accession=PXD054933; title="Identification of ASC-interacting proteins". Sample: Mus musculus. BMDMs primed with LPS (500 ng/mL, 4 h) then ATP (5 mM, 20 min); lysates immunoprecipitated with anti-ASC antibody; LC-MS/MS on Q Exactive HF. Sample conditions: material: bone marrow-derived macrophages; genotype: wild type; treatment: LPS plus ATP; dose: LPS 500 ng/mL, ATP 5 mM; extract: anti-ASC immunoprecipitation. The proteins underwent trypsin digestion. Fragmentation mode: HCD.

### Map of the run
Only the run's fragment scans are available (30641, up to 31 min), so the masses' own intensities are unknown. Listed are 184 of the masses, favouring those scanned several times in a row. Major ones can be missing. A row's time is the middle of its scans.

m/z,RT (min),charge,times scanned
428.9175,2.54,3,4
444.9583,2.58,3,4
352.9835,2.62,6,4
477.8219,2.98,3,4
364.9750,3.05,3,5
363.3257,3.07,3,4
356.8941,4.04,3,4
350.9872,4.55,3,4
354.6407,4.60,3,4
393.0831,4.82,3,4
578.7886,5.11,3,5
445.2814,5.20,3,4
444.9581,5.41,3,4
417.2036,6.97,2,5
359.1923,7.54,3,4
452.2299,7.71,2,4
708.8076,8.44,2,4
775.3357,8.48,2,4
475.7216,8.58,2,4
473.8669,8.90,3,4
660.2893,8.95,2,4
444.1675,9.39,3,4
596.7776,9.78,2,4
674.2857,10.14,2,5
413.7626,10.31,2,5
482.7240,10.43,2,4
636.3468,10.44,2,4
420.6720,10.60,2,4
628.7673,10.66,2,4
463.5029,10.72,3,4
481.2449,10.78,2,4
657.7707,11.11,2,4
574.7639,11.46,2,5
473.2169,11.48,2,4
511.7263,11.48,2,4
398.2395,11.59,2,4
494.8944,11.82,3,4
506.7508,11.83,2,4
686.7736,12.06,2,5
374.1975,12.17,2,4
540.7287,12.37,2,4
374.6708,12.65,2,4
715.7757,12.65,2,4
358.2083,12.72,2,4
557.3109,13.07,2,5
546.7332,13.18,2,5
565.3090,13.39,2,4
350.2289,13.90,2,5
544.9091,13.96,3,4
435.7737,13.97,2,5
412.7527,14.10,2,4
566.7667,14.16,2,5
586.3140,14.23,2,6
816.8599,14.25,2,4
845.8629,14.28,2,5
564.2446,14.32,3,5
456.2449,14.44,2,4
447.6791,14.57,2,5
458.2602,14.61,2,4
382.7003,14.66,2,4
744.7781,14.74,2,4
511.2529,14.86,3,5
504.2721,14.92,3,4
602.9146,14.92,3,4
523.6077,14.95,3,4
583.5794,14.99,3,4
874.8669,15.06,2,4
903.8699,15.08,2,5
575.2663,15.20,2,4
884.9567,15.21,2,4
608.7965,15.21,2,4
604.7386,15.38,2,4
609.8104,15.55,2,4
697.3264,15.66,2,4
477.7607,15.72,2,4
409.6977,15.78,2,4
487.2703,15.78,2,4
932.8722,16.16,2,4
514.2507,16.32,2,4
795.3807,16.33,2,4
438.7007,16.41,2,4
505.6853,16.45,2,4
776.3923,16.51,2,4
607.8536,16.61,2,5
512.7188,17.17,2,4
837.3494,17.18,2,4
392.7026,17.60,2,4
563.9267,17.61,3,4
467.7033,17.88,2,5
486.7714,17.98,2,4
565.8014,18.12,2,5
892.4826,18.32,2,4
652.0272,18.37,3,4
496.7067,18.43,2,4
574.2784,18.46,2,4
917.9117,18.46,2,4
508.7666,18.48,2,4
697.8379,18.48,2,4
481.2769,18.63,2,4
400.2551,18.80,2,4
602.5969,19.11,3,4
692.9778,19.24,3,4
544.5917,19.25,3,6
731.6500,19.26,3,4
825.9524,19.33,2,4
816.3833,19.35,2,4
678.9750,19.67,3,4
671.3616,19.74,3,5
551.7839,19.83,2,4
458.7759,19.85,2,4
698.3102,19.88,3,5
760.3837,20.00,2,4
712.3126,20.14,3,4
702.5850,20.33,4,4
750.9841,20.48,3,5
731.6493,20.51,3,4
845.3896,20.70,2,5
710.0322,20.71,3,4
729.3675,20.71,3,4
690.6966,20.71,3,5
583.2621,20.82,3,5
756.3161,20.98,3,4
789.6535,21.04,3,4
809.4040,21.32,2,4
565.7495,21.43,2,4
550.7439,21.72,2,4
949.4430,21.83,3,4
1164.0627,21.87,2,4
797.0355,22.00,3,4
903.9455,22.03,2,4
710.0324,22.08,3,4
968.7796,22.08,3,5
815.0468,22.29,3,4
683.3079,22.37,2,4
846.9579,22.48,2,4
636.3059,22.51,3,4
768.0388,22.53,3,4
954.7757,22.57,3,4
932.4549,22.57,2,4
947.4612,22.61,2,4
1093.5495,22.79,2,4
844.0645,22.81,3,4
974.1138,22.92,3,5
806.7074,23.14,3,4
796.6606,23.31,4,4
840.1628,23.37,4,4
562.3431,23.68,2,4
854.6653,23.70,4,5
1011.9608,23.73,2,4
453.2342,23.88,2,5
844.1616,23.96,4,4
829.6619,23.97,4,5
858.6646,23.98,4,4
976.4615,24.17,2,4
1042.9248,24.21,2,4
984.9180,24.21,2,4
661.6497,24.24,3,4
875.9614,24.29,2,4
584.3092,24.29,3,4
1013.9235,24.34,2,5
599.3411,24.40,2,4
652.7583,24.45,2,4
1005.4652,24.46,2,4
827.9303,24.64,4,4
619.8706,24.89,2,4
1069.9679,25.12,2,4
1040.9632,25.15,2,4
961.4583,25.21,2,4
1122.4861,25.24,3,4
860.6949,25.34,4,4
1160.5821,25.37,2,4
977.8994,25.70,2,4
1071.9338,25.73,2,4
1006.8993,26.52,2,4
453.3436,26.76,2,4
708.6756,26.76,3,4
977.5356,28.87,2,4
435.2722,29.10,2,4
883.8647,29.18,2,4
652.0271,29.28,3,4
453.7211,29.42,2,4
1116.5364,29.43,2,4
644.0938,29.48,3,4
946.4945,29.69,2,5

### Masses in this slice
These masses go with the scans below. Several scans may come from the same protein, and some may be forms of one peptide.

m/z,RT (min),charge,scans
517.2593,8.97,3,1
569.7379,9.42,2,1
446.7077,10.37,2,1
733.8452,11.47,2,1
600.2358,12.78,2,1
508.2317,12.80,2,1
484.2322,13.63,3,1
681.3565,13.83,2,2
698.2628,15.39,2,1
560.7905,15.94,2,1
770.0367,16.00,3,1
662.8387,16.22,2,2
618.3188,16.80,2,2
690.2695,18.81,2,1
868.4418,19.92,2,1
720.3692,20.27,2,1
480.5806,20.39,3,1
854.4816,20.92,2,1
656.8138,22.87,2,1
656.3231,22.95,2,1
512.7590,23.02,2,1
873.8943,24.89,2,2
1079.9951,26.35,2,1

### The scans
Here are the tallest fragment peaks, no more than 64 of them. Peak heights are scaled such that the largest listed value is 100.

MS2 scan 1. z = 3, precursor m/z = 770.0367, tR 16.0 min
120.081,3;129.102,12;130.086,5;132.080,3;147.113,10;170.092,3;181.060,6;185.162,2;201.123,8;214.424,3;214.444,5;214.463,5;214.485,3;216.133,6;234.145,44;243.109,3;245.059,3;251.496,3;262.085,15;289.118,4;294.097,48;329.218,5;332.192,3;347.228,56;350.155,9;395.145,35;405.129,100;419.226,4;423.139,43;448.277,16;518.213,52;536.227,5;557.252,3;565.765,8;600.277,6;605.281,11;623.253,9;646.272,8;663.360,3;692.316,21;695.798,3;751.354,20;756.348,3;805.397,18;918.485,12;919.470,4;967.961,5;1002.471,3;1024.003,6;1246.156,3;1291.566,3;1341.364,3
Peptide call: NM[+15.9949]IIDRENQC[+58.0055]VIISGESGAGK, 90%
Labelled peaks:
| m/z | ion |
|---|---|
| 129.102 | y1-H2O |
| 130.086 | y1-NH3 |
| 147.113 | y1 |
| 245.059 | b2-NH3 |
| 262.085 | b2 |
| 332.192 | y4 |
| 419.226 | y5 |
| 557.252 | b9-NH3²⁺ |
| 565.765 | b9²⁺ |
| 605.281 | y7 |
| 646.272 | b10²⁺ |
| 692.316 | y8 |
| 695.798 | b11²⁺ |
| 805.397 | y9 |
| 918.485 | y10 |
| 1002.471 | b8 |
| 1024.003 | y19²⁺ |

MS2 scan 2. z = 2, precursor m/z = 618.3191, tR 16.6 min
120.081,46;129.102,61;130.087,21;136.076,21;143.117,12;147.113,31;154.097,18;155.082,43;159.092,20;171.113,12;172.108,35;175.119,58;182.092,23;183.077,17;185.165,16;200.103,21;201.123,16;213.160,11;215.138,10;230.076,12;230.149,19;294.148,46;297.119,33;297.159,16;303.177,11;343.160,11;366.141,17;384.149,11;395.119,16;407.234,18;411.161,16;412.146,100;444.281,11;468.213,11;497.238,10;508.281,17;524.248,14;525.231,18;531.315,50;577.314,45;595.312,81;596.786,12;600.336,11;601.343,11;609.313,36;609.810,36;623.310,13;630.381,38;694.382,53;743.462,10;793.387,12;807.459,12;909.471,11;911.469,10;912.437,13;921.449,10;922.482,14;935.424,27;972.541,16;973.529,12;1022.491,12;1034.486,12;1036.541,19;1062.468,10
Peptide call: QANDLVSTLM(ox)K, 99%
Labelled peaks:
| m/z | ion |
|---|---|
| 129.102 | y1-H2O |
| 130.087 | y1-NH3 |
| 147.113 | y1 |
| 172.108 | a2 |
| 182.092 | b2-H2O |
| 183.077 | b2-NH3 |
| 185.165 | internal LV-CO |
| 200.103 | b2 |
| 213.160 | internal LV |
| 215.138 | internal TL |
| 230.076 | internal ND |
| 230.149 | y2-CH4SO |
| 294.148 | y2 |
| 297.119 | b3-NH3 |
| 343.160 | internal NDL |
| 407.234 | y3 |
| 411.161 | b4-H2O |
| 412.146 | b4-NH3 |
| 444.281 | y4-CH4SO |
| 508.281 | y4 |
| 524.248 | b5-H2O |
| 525.231 | b5-NH3 |
| 531.315 | y5-CH4SO |
| 595.312 | y5 |
| 609.313 | precursor-H2O²⁺ |
| 609.810 | precursor-NH3²⁺ |
| 623.310 | b6-H2O |
| 630.381 | y6-CH4SO |
| 694.382 | y6 |
| 743.462 | y7-CH4SO |
| 807.459 | y7 |
| 922.482 | y8 |
| 972.541 | y9-CH4SO |
| 1036.541 | y9 |

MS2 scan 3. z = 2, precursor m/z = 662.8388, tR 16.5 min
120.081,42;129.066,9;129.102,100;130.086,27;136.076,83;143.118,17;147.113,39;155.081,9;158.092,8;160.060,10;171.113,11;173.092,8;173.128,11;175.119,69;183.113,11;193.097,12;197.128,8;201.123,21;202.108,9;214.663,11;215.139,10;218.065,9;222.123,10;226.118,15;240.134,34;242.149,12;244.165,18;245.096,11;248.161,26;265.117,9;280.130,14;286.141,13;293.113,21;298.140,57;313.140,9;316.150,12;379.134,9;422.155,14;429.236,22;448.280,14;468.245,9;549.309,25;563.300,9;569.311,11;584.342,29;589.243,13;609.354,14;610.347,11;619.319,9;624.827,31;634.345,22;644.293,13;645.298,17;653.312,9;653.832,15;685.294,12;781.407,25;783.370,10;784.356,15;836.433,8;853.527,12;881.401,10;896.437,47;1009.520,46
Peptide call: EK(cm)IDFADTVTK, 60%
Labelled peaks:
| m/z | ion |
|---|---|
| 120.081 | imm(F) |
| 129.102 | y1-H2O |
| 130.086 | y1-NH3 |
| 147.113 | y1 |
| 248.161 | y2 |
| 298.140 | b2-H2O |
| 316.150 | b2 |
| 429.236 | b3 |
| 448.280 | y4 |
| 563.300 | y5 |
| 634.345 | y6 |
| 653.832 | precursor-H2O²⁺ |
| 781.407 | y7 |
| 896.437 | y8 |
| 1009.520 | y9 |

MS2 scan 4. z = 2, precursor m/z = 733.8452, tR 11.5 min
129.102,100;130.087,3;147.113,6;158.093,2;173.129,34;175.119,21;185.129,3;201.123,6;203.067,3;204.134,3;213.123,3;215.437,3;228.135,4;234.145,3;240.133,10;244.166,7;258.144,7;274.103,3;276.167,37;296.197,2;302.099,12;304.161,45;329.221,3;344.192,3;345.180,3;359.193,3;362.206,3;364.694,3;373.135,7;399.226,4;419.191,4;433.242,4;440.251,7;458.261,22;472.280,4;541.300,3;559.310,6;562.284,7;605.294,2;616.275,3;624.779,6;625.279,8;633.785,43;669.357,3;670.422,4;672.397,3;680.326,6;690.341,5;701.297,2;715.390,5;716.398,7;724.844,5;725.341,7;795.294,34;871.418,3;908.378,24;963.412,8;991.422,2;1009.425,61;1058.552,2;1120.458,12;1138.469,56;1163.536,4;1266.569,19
Peptide call: SIKETIC[+58.0055]SQDER, 90%
Labelled peaks:
| m/z | ion |
|---|---|
| 158.093 | y1-NH3 |
| 173.129 | a2 |
| 175.119 | y1 |
| 201.123 | b2 |
| 240.133 | internal KE-H2O |
| 258.144 | internal KE |
| 304.161 | y2 |
| 329.221 | b3 |
| 359.193 | internal KET |
| 373.135 | internal QDE |
| 419.191 | y3 |
| 440.251 | b4-H2O |
| 458.261 | b4 |
| 472.280 | internal IKET |
| 541.300 | b5-H2O |
| 559.310 | b5 |
| 624.779 | y10-H2O²⁺ |
| 625.279 | y10-NH3²⁺ |
| 633.785 | y10²⁺ |
| 672.397 | b6 |
| 724.844 | precursor-H2O²⁺ |
| 725.341 | precursor-H2O²⁺ M+1 |
| 795.294 | y6 |
| 908.378 | y7 |
| 991.422 | y8-H2O |
| 1009.425 | y8 |
| 1120.458 | y9-H2O |
| 1138.469 | y9 |
| 1163.536 | b10 |
| 1266.569 | y10 |

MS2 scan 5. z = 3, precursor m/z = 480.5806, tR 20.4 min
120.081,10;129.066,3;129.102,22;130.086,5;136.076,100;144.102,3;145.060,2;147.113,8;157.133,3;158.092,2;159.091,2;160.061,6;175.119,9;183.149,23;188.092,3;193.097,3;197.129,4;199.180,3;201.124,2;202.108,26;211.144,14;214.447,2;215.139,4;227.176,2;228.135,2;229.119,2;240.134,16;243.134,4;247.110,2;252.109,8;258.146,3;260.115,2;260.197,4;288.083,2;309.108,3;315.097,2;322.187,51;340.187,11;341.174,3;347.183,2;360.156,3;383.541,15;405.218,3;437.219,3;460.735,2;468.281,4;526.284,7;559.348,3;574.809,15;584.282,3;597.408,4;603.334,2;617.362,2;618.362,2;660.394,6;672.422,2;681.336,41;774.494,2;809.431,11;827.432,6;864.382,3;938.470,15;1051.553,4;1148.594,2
Peptide call: AGYPLEKPFDFR, 99%
Labelled peaks:
| m/z | ion |
|---|---|
| 120.081 | imm(F) |
| 129.066 | b2 |
| 136.076 | imm(Y) |
| 158.092 | y1-NH3 |
| 175.119 | y1 |
| 183.149 | internal PL-CO |
| 211.144 | internal PL |
| 215.139 | internal LE-CO |
| 240.134 | internal EK-H2O |
| 243.134 | internal LE |
| 258.146 | internal EK |
| 322.187 | y2 |
| 340.187 | internal PLE |
| 341.174 | y5²⁺ |
| 360.156 | internal PFD |
| 383.541 | y9³⁺ |
| 405.218 | y6²⁺ |
| 437.219 | y3 |
| 460.735 | y7-H2O²⁺ |
| 468.281 | internal PLEK |
| 526.284 | y8²⁺ |
| 574.809 | y9²⁺ |
| 584.282 | y4 |
| 681.336 | y5 |
| 809.431 | y6 |
| 938.470 | y7 |
| 1051.553 | y8 |

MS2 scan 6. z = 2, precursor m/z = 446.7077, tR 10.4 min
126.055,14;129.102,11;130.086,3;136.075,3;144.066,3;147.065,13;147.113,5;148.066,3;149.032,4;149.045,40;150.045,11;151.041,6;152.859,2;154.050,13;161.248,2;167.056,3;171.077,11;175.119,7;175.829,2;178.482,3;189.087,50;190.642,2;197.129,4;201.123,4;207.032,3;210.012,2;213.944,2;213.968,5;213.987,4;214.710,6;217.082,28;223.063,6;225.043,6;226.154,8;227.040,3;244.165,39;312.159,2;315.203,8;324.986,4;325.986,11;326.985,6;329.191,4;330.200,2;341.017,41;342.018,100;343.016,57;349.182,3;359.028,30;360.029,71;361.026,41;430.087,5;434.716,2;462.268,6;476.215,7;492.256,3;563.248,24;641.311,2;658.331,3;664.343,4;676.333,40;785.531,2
Peptide call: SELSC[+58.0055]APK, 90%
Labelled peaks:
| m/z | ion |
|---|---|
| 129.102 | y1-H2O |
| 130.086 | y1-NH3 |
| 147.113 | y1 |
| 189.087 | a2 |
| 217.082 | b2 |
| 226.154 | y2-H2O |
| 244.165 | y2 |
| 312.159 | b3-H2O |
| 315.203 | y3 |
| 476.215 | y4 |
| 563.248 | y5 |
| 676.333 | y6 |

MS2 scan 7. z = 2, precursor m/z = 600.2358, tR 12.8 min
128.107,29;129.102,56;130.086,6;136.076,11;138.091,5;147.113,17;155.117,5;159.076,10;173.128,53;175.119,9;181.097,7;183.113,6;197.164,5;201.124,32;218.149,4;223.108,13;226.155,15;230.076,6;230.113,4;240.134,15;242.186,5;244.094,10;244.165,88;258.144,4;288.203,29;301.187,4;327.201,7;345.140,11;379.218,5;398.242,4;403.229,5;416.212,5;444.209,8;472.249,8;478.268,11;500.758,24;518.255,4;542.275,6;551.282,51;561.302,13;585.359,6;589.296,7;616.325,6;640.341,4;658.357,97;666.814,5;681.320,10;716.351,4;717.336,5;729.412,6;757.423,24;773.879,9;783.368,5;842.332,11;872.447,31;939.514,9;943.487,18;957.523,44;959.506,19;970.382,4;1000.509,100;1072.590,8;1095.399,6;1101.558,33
Peptide call: NDQC[+58.0055]YDDIR, 90%
Labelled peaks:
| m/z | ion |
|---|---|
| 136.076 | imm(Y) |
| 175.119 | y1 |
| 230.076 | b2 |
| 288.203 | y2 |
| 403.229 | y3 |
| 518.255 | y4 |
| 681.320 | y5 |
| 842.332 | y6 |
| 970.382 | y7 |

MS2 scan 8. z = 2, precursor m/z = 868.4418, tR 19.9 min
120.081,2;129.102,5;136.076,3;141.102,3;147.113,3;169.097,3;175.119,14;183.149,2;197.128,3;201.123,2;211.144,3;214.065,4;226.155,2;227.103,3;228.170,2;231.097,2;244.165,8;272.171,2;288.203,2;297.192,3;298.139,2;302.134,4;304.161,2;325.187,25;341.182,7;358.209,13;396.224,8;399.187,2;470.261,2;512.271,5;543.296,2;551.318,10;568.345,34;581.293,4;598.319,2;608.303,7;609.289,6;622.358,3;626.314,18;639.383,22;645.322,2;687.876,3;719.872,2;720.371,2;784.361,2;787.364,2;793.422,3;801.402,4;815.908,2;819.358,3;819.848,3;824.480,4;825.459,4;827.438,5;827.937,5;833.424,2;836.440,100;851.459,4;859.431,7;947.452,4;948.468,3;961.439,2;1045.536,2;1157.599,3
Peptide call: APESLFLLEEM(ox)RER, 90%
Labelled peaks:
| m/z | ion |
|---|---|
| 120.081 | imm(F) |
| 141.102 | a2 |
| 169.097 | b2 |
| 175.119 | y1 |
| 298.139 | b3 |
| 304.161 | y2 |
| 543.296 | y4-CH4SO |
| 645.322 | b6 |
| 687.876 | y11-CH4SO²⁺ |
| 719.872 | y11²⁺ |
| 720.371 | y11²⁺ M+1 |
| 836.440 | precursor-CH4SO²⁺ |
| 859.431 | precursor-H2O²⁺ |
| 961.439 | y7-NH3 |

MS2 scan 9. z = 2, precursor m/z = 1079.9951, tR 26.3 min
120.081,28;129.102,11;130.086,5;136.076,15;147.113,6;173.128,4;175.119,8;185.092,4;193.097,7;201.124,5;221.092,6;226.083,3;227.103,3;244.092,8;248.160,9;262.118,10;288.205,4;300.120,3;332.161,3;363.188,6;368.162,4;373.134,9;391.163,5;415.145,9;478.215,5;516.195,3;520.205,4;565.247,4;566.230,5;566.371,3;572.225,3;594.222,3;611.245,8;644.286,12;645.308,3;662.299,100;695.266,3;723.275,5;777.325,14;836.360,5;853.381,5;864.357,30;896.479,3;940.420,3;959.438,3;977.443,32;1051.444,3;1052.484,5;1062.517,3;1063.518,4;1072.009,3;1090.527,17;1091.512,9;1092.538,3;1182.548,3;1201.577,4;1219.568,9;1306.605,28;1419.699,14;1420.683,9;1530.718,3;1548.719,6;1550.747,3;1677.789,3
Peptide call: GYFNEELSEILSDPSDDTK, 90%
Labelled peaks:
| m/z | ion |
|---|---|
| 120.081 | imm(F) |
| 129.102 | y1-H2O |
| 130.086 | y1-NH3 |
| 136.076 | imm(Y) |
| 147.113 | y1 |
| 173.128 | internal LS-CO |
| 185.092 | internal PS |
| 193.097 | a2 |
| 201.124 | internal LS |
| 221.092 | b2 |
| 226.083 | internal NE-H2O |
| 244.092 | internal NE |
| 248.160 | y2 |
| 262.118 | internal FN |
| 300.120 | internal SDP |
| 363.188 | y3 |
| 368.162 | b3 |
| 373.134 | internal NEE |
| 391.163 | internal FNE |
| 415.145 | internal DPSD |
| 478.215 | y4 |
| 516.195 | internal PSDDT |
| 520.205 | internal FNEE |
| 565.247 | y5 |
| 594.222 | b5-NH3 |
| 611.245 | b5 |
| 644.286 | y6-H2O |
| 662.299 | y6 |
| 777.325 | y7 |
| 836.360 | b7-NH3 |
| 853.381 | b7 |
| 864.357 | y8 |
| 940.420 | b8 |
| 959.438 | y9-H2O |
| 977.443 | y9 |
| 1051.444 | b9-H2O |
| 1090.527 | y10 |
| 1182.548 | b10 |
| 1201.577 | y11-H2O |
| 1219.568 | y11 |
| 1306.605 | y12 |
| 1419.699 | y13 |
| 1530.718 | y14-H2O |
| 1548.719 | y14 |
| 1677.789 | y15 |

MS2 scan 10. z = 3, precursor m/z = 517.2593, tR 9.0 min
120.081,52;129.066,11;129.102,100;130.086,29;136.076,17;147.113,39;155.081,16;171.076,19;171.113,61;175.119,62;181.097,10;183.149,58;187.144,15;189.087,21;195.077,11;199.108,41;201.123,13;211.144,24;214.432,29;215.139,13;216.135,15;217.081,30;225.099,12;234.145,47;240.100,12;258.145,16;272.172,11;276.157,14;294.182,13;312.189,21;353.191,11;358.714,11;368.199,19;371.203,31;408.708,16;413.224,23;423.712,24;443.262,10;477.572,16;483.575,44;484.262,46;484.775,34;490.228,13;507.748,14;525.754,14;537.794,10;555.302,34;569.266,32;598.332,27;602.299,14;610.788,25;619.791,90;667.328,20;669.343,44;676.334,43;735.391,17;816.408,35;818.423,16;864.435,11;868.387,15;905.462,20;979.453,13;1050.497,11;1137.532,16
Peptide call: TPLTSADEHNIHSK, 99%
Labelled peaks:
| m/z | ion |
|---|---|
| 129.102 | y1-H2O |
| 130.086 | y1-NH3 |
| 147.113 | y1 |
| 171.076 | internal TS-H2O |
| 171.113 | a2 |
| 181.097 | b2-H2O |
| 183.149 | internal PL-CO |
| 187.144 | internal LT-CO |
| 189.087 | internal TS |
| 199.108 | b2 |
| 211.144 | internal PL |
| 215.139 | internal LT |
| 216.135 | y2-H2O |
| 225.099 | internal HS |
| 234.145 | y2 |
| 294.182 | b3-H2O |
| 312.189 | b3 |
| 353.191 | y3-H2O |
| 368.199 | y6²⁺ |
| 371.203 | y3 |
| 423.712 | y7-H2O²⁺ |
| 483.575 | y13³⁺ |
| 490.228 | y8²⁺ |
| 525.754 | y9²⁺ |
| 569.266 | y10²⁺ |
| 598.332 | y5 |
| 610.788 | y11-H2O²⁺ |
| 619.791 | y11²⁺ |
| 667.328 | y12-H2O²⁺ |
| 676.334 | y12²⁺ |
| 735.391 | y6 |
| 864.435 | y7 |
| 979.453 | y8 |
| 1050.497 | y9 |
| 1137.532 | y10 |

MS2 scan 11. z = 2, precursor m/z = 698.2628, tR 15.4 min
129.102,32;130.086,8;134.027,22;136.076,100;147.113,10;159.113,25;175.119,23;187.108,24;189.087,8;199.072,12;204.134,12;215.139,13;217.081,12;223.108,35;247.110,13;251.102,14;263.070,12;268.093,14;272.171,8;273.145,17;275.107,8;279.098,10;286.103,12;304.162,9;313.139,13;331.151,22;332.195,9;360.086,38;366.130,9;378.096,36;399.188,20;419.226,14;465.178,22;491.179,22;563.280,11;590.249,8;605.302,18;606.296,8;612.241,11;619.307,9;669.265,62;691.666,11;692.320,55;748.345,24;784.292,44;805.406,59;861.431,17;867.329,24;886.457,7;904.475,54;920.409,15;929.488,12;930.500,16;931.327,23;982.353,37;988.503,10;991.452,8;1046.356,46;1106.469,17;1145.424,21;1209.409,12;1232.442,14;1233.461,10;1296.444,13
Peptide call: VSYDM[+15.9949]DGFC[+58.0055]ER, 90%
Labelled peaks:
| m/z | ion |
|---|---|
| 136.076 | imm(Y) |
| 159.113 | a2 |
| 175.119 | y1 |
| 187.108 | b2 |
| 304.162 | y2 |
| 366.130 | internal SYD |
| 378.096 | internal DM[+15.9949]D |
| 465.178 | y3 |
| 612.241 | b5 |
| 669.265 | y5 |
| 784.292 | b7 |
| 867.329 | y7-CH4SO |
| 931.327 | y7 |
| 982.353 | y8-CH4SO |
| 1046.356 | y8 |
| 1145.424 | y9-CH4SO |
| 1209.409 | y9 |
| 1296.444 | y10 |
Likely interfering peptide: DAYRPTTDADKIEDEVTR [z=3] - y5 619.307, y6 748.345, y7 861.431, b8 920.409, b9 991.452, b10 1106.469

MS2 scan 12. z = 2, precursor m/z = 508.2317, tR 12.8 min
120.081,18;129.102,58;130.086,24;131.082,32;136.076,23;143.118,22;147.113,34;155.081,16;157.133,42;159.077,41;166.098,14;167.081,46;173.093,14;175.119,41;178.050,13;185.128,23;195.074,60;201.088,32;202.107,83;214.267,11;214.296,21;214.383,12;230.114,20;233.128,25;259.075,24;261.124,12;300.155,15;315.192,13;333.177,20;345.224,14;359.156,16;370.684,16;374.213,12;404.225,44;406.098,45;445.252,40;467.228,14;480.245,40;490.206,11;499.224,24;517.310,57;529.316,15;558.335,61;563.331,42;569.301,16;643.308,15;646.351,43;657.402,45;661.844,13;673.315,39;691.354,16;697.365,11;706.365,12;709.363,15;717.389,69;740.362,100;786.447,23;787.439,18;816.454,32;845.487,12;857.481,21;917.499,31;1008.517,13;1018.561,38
Peptide call: QM(ox)PYFGEK, 99%
Labelled peaks:
| m/z | ion |
|---|---|
| 120.081 | imm(F) |
| 129.102 | y1-H2O |
| 130.086 | y1-NH3 |
| 136.076 | imm(Y) |
| 147.113 | y1 |
| 259.075 | b2-NH3 |
| 333.177 | y3 |
| 370.684 | y6²⁺ |
| 480.245 | y4 |
| 499.224 | precursor-H2O²⁺ |
| 643.308 | y5 |
| 740.362 | y6 |
Likely interfering peptide: LAQGHTTVAELTQR [z=3] - y1 175.119, b2 185.128, y3 404.225, y4 517.310, y5 646.351, b7 709.363, y6 717.389, y7 816.454, y8 917.499, b10 1008.517

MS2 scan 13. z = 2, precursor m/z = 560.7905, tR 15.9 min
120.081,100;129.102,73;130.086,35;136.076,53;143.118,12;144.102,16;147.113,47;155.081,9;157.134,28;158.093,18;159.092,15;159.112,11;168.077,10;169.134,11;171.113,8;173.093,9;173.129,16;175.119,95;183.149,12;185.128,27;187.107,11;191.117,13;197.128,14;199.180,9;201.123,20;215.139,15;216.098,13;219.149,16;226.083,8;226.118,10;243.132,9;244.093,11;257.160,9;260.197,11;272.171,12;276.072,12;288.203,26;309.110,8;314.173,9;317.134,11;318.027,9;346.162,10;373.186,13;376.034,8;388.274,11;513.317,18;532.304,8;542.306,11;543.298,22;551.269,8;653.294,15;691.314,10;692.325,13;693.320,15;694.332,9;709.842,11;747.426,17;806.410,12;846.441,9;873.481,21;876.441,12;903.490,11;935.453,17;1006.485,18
Peptide call: IAELC[+58.0055]ANSIK picked at isotope +1, 90%
Labelled peaks:
| m/z | ion |
|---|---|
| 129.102 | y1-H2O |
| 130.086 | y1-NH3 |
| 147.113 | y1 |
| 157.134 | a2 |
| 185.128 | b2 |
| 260.197 | y2 |
| 314.173 | b3 |
| 532.304 | y5 |
| 693.320 | y6 |
| 806.410 | y7 |
| 935.453 | y8 |
| 1006.485 | y9 |

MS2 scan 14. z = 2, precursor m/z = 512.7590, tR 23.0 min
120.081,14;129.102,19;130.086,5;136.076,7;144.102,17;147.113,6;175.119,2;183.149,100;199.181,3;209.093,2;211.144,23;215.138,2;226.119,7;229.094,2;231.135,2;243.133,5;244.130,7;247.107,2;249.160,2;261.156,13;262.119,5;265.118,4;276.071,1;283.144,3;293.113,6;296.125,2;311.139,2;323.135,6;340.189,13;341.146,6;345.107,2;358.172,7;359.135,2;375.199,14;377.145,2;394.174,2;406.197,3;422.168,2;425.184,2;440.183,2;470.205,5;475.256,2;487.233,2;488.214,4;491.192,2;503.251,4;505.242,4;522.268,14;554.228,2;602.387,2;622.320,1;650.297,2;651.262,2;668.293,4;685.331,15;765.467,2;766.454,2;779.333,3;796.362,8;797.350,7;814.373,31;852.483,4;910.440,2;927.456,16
Peptide call: PIEYFNNK, 99%
Labelled peaks:
| m/z | ion |
|---|---|
| 120.081 | imm(F) |
| 129.102 | y1-H2O |
| 130.086 | y1-NH3 |
| 136.076 | imm(Y) |
| 147.113 | y1 |
| 183.149 | a2 |
| 211.144 | b2 |
| 215.138 | internal IE-CO |
| 229.094 | internal NN |
| 243.133 | internal IE |
| 244.130 | y2-NH3 |
| 261.156 | y2 |
| 262.119 | internal FN |
| 265.118 | internal EY-CO |
| 283.144 | internal YF-CO |
| 293.113 | internal EY |
| 311.139 | internal YF |
| 340.189 | b3 |
| 358.172 | y3-NH3 |
| 375.199 | y3 |
| 406.197 | internal IEY |
| 422.168 | internal EYF-H2O |
| 425.184 | internal YFN |
| 440.183 | internal EYF |
| 475.256 | a4 |
| 503.251 | b4 |
| 505.242 | y4-NH3 |
| 522.268 | y4 |
| 554.228 | internal EYFN |
| 685.331 | y5 |
| 796.362 | y6-H2O |
| 797.350 | y6-NH3 |
| 814.373 | y6 |
| 910.440 | y7-NH3 |
| 927.456 | y7 |

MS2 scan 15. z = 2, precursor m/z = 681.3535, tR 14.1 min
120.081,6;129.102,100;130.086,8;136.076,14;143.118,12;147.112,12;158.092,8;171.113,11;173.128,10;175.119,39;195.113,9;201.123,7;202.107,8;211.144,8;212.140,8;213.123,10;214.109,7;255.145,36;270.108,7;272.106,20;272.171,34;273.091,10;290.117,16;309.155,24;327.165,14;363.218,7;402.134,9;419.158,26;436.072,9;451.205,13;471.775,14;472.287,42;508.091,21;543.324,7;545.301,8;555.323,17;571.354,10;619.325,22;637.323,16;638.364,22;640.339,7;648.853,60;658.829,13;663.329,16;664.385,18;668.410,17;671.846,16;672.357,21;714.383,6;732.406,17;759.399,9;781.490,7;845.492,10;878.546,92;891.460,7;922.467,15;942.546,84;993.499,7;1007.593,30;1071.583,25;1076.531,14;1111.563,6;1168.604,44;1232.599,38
Peptide call: KC[+58.0055]EPIIM[+15.9949]TVPR picked at isotope +1, 90%
Labelled peaks:
| m/z | ion |
|---|---|
| 158.092 | y1-NH3 |
| 175.119 | y1 |
| 255.145 | y2-NH3 |
| 272.106 | b2-H2O |
| 272.171 | y2 |
| 273.091 | b2-NH3 |
| 290.117 | b2 |
| 402.134 | b3-NH3 |
| 419.158 | b3 |
| 471.775 | y8²⁺ |
| 472.287 | y4 |
| 555.323 | y5-CH4SO |
| 619.325 | y5 |
| 648.853 | precursor-CH4SO²⁺ |
| 668.410 | y6-CH4SO |
| 671.846 | precursor-H2O²⁺ |
| 732.406 | y6 |
| 781.490 | y7-CH4SO |
| 845.492 | y7 |
| 878.546 | y8-CH4SO |
| 942.546 | y8 |
| 1007.593 | y9-CH4SO |
| 1071.583 | y9 |
| 1168.604 | y10-CH4SO |
| 1232.599 | y10 |

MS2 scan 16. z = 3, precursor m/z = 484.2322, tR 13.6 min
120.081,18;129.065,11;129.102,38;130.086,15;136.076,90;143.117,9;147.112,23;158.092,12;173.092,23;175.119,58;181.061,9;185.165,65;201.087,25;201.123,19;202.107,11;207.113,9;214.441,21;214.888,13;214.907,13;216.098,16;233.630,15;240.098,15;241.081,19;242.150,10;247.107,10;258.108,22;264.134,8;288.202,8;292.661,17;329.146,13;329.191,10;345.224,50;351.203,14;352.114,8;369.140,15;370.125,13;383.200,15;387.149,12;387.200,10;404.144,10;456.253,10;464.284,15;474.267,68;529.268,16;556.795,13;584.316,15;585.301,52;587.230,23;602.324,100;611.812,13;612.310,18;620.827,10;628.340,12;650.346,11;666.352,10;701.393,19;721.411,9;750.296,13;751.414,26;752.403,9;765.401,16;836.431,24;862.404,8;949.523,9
Peptide call: AEQEEYVQEGIR, 99%
Labelled peaks:
| m/z | ion |
|---|---|
| 136.076 | imm(Y) |
| 158.092 | y1-NH3 |
| 173.092 | a2 |
| 175.119 | y1 |
| 201.087 | b2 |
| 240.098 | internal EQ-H2O |
| 258.108 | internal EQ |
| 288.202 | y2 |
| 292.661 | y5-H2O²⁺ |
| 329.146 | b3 |
| 345.224 | y3 |
| 351.203 | y6²⁺ |
| 369.140 | internal EQE-H2O |
| 387.149 | internal EQE |
| 456.253 | y4-H2O |
| 474.267 | y4 |
| 584.316 | y5-H2O |
| 585.301 | y5-NH3 |
| 587.230 | b5 |
| 602.324 | y5 |
| 701.393 | y6 |
| 750.296 | b6 |
Likely interfering peptide: VIQYLAHVASSHK [z=3] - y1 147.112, y6 628.340, y7 765.401, y8 836.431, y9 949.523

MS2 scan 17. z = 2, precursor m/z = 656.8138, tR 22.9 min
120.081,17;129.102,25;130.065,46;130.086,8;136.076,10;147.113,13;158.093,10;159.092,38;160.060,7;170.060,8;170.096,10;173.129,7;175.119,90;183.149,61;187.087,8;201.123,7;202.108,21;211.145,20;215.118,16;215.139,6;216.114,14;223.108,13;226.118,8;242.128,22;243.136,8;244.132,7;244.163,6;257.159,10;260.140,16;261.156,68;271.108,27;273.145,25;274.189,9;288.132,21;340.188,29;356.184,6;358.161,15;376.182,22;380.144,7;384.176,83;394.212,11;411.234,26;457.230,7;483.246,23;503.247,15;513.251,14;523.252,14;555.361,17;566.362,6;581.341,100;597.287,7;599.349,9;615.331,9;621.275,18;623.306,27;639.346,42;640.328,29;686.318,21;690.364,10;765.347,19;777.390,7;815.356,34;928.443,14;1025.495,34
Peptide call: WTPIEYFN(deam)NK, 98%
Labelled peaks:
| m/z | ion |
|---|---|
| 120.081 | imm(F) |
| 129.102 | y1-H2O |
| 130.086 | y1-NH3 |
| 136.076 | imm(Y) |
| 147.113 | y1 |
| 159.092 | imm(W) |
| 244.132 | y2-NH3 |
| 260.140 | a2 |
| 261.156 | y2 |
| 288.132 | b2 |
| 340.188 | internal PIE |
| 376.182 | y3 |
| 503.247 | internal PIEY |
| 513.251 | y8²⁺ |
| 523.252 | y4 |
| 686.318 | y5 |
| 765.347 | internal PIEYFN(deam) |
| 815.356 | y6 |
| 928.443 | y7 |
| 1025.495 | y8 |

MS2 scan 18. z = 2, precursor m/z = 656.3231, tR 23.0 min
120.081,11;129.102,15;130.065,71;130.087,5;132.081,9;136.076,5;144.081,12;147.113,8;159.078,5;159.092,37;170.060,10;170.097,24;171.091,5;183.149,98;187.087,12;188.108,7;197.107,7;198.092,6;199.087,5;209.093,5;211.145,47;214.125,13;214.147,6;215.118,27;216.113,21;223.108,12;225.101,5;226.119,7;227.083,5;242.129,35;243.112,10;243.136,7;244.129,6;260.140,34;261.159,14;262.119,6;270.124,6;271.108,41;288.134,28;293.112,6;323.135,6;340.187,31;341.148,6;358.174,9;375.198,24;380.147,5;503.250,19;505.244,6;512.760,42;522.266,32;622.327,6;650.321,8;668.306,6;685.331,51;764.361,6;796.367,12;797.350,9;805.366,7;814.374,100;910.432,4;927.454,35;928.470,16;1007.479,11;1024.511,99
Compared with scan 17, this peptide measures about 0.98 Da lighter. Recurring here: that scan's b2, y1 and y2. Shifted by that mass: scan 17's y3 to 375.198, y4 to 522.266, y5 to 685.331, y6 to 814.374, y7 to 927.454.
Peptide call: WTPIEYFNNK, 99%
Labelled peaks:
| m/z | ion |
|---|---|
| 120.081 | imm(F) |
| 129.102 | y1-H2O |
| 130.087 | y1-NH3 |
| 136.076 | imm(Y) |
| 147.113 | y1 |
| 159.092 | imm(W) |
| 183.149 | internal PI-CO |
| 211.145 | internal PI |
| 243.136 | internal IE |
| 244.129 | y2-NH3 |
| 260.140 | a2 |
| 261.159 | y2 |
| 262.119 | internal FN |
| 270.124 | b2-H2O |
| 288.134 | b2 |
| 293.112 | internal EY |
| 340.187 | internal PIE |
| 358.174 | y3-NH3 |
| 375.198 | y3 |
| 503.250 | internal PIEY |
| 505.244 | y4-NH3 |
| 512.760 | y8²⁺ |
| 522.266 | y4 |
| 650.321 | internal PIEYF |
| 668.306 | y5-NH3 |
| 685.331 | y5 |
| 764.361 | internal PIEYFN |
| 796.367 | y6-H2O |
| 797.350 | y6-NH3 |
| 814.374 | y6 |
| 910.432 | y7-NH3 |
| 927.454 | y7 |
| 1007.479 | y8-NH3 |
| 1024.511 | y8 |

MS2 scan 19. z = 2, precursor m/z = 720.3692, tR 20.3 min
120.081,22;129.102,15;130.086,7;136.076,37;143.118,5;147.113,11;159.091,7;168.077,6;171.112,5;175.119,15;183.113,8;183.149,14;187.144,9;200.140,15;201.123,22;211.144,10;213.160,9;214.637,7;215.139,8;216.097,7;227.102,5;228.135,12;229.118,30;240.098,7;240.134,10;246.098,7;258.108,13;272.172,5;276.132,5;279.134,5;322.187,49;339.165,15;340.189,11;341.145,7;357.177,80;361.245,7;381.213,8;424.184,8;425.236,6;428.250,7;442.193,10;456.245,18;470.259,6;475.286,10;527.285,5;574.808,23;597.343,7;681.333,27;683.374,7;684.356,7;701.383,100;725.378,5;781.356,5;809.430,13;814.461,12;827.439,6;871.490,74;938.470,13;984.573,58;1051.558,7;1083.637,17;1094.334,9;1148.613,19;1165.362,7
The same neutral mass as scan 5, in a different charge state and at about the same time. Shared peaks include scan 5's y1, y2, y5, y6, y7, y8 and y9²⁺.
Peptide call: AGYPLEKPFDFR, 99%
Labelled peaks:
| m/z | ion |
|---|---|
| 120.081 | imm(F) |
| 136.076 | imm(Y) |
| 175.119 | y1 |
| 322.187 | y2 |
| 340.189 | internal PLE |
| 574.808 | y9²⁺ |
| 681.333 | y5 |
| 809.430 | y6 |
| 938.470 | y7 |
| 1051.558 | y8 |
| 1148.613 | y9 |
Likely interfering peptide: VEQVLGLPENTLK [z=2] - y1 147.113, b2 229.118, b3 357.177, y3 361.245, b4 456.245, y4 475.286, y6 701.383, y7 814.461, y8 871.490, y9 984.573, y10 1083.637

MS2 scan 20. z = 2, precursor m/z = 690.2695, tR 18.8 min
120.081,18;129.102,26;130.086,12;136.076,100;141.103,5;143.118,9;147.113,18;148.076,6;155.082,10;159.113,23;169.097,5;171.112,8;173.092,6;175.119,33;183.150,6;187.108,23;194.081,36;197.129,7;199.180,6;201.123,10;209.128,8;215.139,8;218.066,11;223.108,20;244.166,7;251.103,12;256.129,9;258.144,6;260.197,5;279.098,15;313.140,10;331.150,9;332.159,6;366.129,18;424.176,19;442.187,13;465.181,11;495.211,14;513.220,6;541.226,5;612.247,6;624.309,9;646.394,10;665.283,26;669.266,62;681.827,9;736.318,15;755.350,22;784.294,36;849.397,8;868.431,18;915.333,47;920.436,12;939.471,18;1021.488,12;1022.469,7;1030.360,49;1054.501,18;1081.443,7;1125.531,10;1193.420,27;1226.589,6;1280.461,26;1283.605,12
Compared with scan 11, this peptide measures about 15.99 Da lighter. Recurring here: that scan's b2, y1, y3 and y5. Moved by the same mass: that scan's y7 to 915.333, y8 to 1030.360, y9 to 1193.420, y10 to 1280.461.
Peptide call: VSYDMDGFC[+58.0055]ER, 90%
Labelled peaks:
| m/z | ion |
|---|---|
| 120.081 | imm(F) |
| 136.076 | imm(Y) |
| 159.113 | a2 |
| 169.097 | b2-H2O |
| 175.119 | y1 |
| 187.108 | b2 |
| 223.108 | internal SY-CO |
| 251.103 | internal SY |
| 279.098 | internal YD |
| 332.159 | b3-H2O |
| 366.129 | internal SYD |
| 465.181 | y3 |
| 612.247 | y4 |
| 669.266 | y5 |
| 784.294 | y6 |
| 915.333 | y7 |
| 1030.360 | y8 |
| 1193.420 | y9 |
| 1280.461 | y10 |

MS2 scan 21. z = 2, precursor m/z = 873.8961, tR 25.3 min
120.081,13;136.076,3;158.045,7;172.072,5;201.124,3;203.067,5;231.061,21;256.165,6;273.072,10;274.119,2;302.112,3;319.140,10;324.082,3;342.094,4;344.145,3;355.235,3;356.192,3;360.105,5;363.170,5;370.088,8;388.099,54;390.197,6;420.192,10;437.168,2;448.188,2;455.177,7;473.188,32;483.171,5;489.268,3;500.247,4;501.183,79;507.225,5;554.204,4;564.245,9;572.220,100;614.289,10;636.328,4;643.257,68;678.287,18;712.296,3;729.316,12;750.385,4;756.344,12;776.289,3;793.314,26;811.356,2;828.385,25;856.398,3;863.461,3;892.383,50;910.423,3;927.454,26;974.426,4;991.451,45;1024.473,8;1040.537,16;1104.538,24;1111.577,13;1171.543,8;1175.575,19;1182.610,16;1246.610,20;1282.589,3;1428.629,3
Peptide call: NGFEQFC[+58.0055]INFVNEK, 90%
Labelled peaks:
| m/z | ion |
|---|---|
| 120.081 | imm(F) |
| 172.072 | b2 |
| 302.112 | b3-NH3 |
| 319.140 | b3 |
| 390.197 | y3 |
| 448.188 | b4 |
| 489.268 | y4 |
| 636.328 | y5 |
| 750.385 | y6 |
| 863.461 | y7 |
| 1024.473 | y8 |
| 1171.543 | y9 |
| 1282.589 | y10-NH3 |
| 1428.629 | y11 |

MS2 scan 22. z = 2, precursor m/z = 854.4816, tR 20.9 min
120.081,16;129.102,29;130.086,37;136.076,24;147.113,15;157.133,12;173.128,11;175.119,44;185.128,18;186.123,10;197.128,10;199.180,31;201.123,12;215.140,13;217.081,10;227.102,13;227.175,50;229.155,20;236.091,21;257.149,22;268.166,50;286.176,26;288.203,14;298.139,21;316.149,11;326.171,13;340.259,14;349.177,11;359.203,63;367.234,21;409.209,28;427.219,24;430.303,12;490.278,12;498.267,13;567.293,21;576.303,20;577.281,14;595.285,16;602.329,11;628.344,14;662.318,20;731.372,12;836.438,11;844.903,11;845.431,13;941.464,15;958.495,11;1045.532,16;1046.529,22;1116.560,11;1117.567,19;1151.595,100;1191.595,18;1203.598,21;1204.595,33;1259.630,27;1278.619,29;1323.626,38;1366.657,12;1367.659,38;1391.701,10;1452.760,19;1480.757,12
Peptide call: unassigned

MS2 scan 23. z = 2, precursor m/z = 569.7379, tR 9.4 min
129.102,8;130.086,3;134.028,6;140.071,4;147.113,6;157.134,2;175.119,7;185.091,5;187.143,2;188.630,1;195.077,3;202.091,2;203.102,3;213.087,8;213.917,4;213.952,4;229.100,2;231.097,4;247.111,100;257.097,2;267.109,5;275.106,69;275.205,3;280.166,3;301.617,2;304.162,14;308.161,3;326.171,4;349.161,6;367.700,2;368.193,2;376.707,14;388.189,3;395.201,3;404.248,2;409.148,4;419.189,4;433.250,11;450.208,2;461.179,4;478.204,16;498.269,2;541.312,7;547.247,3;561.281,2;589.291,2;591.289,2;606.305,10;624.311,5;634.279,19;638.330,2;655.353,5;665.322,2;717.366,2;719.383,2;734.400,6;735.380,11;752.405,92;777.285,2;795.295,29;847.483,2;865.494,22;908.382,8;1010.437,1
Against scan 4, this peptide measures about 328.21 Da lighter. Shared peaks include scan 4's y1, y2, y3, y6 and y7. Moved by the same mass: scan 4's b5 to 231.097 (b2 here).
Peptide call: ETIC[+58.0055]SQDER, 90%
Labelled peaks:
| m/z | ion |
|---|---|
| 175.119 | y1 |
| 203.102 | a2 |
| 213.087 | b2-H2O |
| 231.097 | b2 |
| 304.162 | y2 |
| 326.171 | b3-H2O |
| 419.189 | y3 |
| 547.247 | y4 |
| 634.279 | y5 |
| 777.285 | y6-H2O |
| 795.295 | y6 |
| 908.382 | y7 |

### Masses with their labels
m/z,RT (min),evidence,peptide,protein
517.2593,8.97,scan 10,TPLTSADEHNIHSK,Cep170
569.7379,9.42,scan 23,ETIC[+58.0055]SQDER,Coro1c
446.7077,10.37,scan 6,SELSC[+58.0055]APK,Coro1c
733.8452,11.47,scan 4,SIKETIC[+58.0055]SQDER,Coro1c
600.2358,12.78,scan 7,NDQC[+58.0055]YDDIR,Coro1c
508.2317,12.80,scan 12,QM(ox)PYFGEK,Myo1e
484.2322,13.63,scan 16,AEQEEYVQEGIR,Myo1e (or a close relative)
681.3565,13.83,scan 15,KC[+58.0055]EPIIM[+15.9949]TVPR picked at isotope +1,Coro1c (or a close relative)
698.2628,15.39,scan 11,VSYDM[+15.9949]DGFC[+58.0055]ER,Myo1e
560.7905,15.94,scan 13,IAELC[+58.0055]ANSIK picked at isotope +1,Dsp
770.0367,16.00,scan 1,NM[+15.9949]IIDRENQC[+58.0055]VIISGESGAGK,Myo1e
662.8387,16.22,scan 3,EK(cm)IDFADTVTK (uncertain),"Myo1e, if the peptide is right"
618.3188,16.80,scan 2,QANDLVSTLM(ox)K,Myo1e
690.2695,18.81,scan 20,VSYDMDGFC[+58.0055]ER,Myo1e
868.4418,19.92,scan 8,APESLFLLEEM(ox)RER,Myo1e
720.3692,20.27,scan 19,AGYPLEKPFDFR,Sgpl1
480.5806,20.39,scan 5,AGYPLEKPFDFR,Sgpl1
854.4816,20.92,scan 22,unassigned,-
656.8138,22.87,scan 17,WTPIEYFN(deam)NK,Myo1e (or a close relative)
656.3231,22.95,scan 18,WTPIEYFNNK,Myo1e (or a close relative)
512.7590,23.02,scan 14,PIEYFNNK,Myo1e (or a close relative)
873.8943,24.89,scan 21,NGFEQFC[+58.0055]INFVNEK,Myo1e (or a close relative)
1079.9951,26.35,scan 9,GYFNEELSEILSDPSDDTK,Dsp

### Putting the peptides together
- Scans 1, 2, 8, 11, 12, 14, 16, 17, 18, 20 and 21: 9 peptides of Unconventional myosin-Ie (Myo1e, E9Q634). These scans cover residues 64-71, 98-118, 398-411, 423-444, 511-521, 568-578 and 680-693 of its 1107 residues. 4 of the peptides could also come from a close relative. Scan 3 may belong here too.
- Scans 4, 6, 7, 15 and 23: 5 peptides of Coronin-1C (Coro1c, Q9WUM4). These scans cover residues 20-28, 342-352, 420-427 and 450-461 of its 474 residues. 1 of the peptides could also come from a close relative.
- Scans 9 and 13: 2 peptides of Desmoplakin (Dsp, E9Q557). These scans cover residues 962-971 and 2407-2425 of its 2883 residues.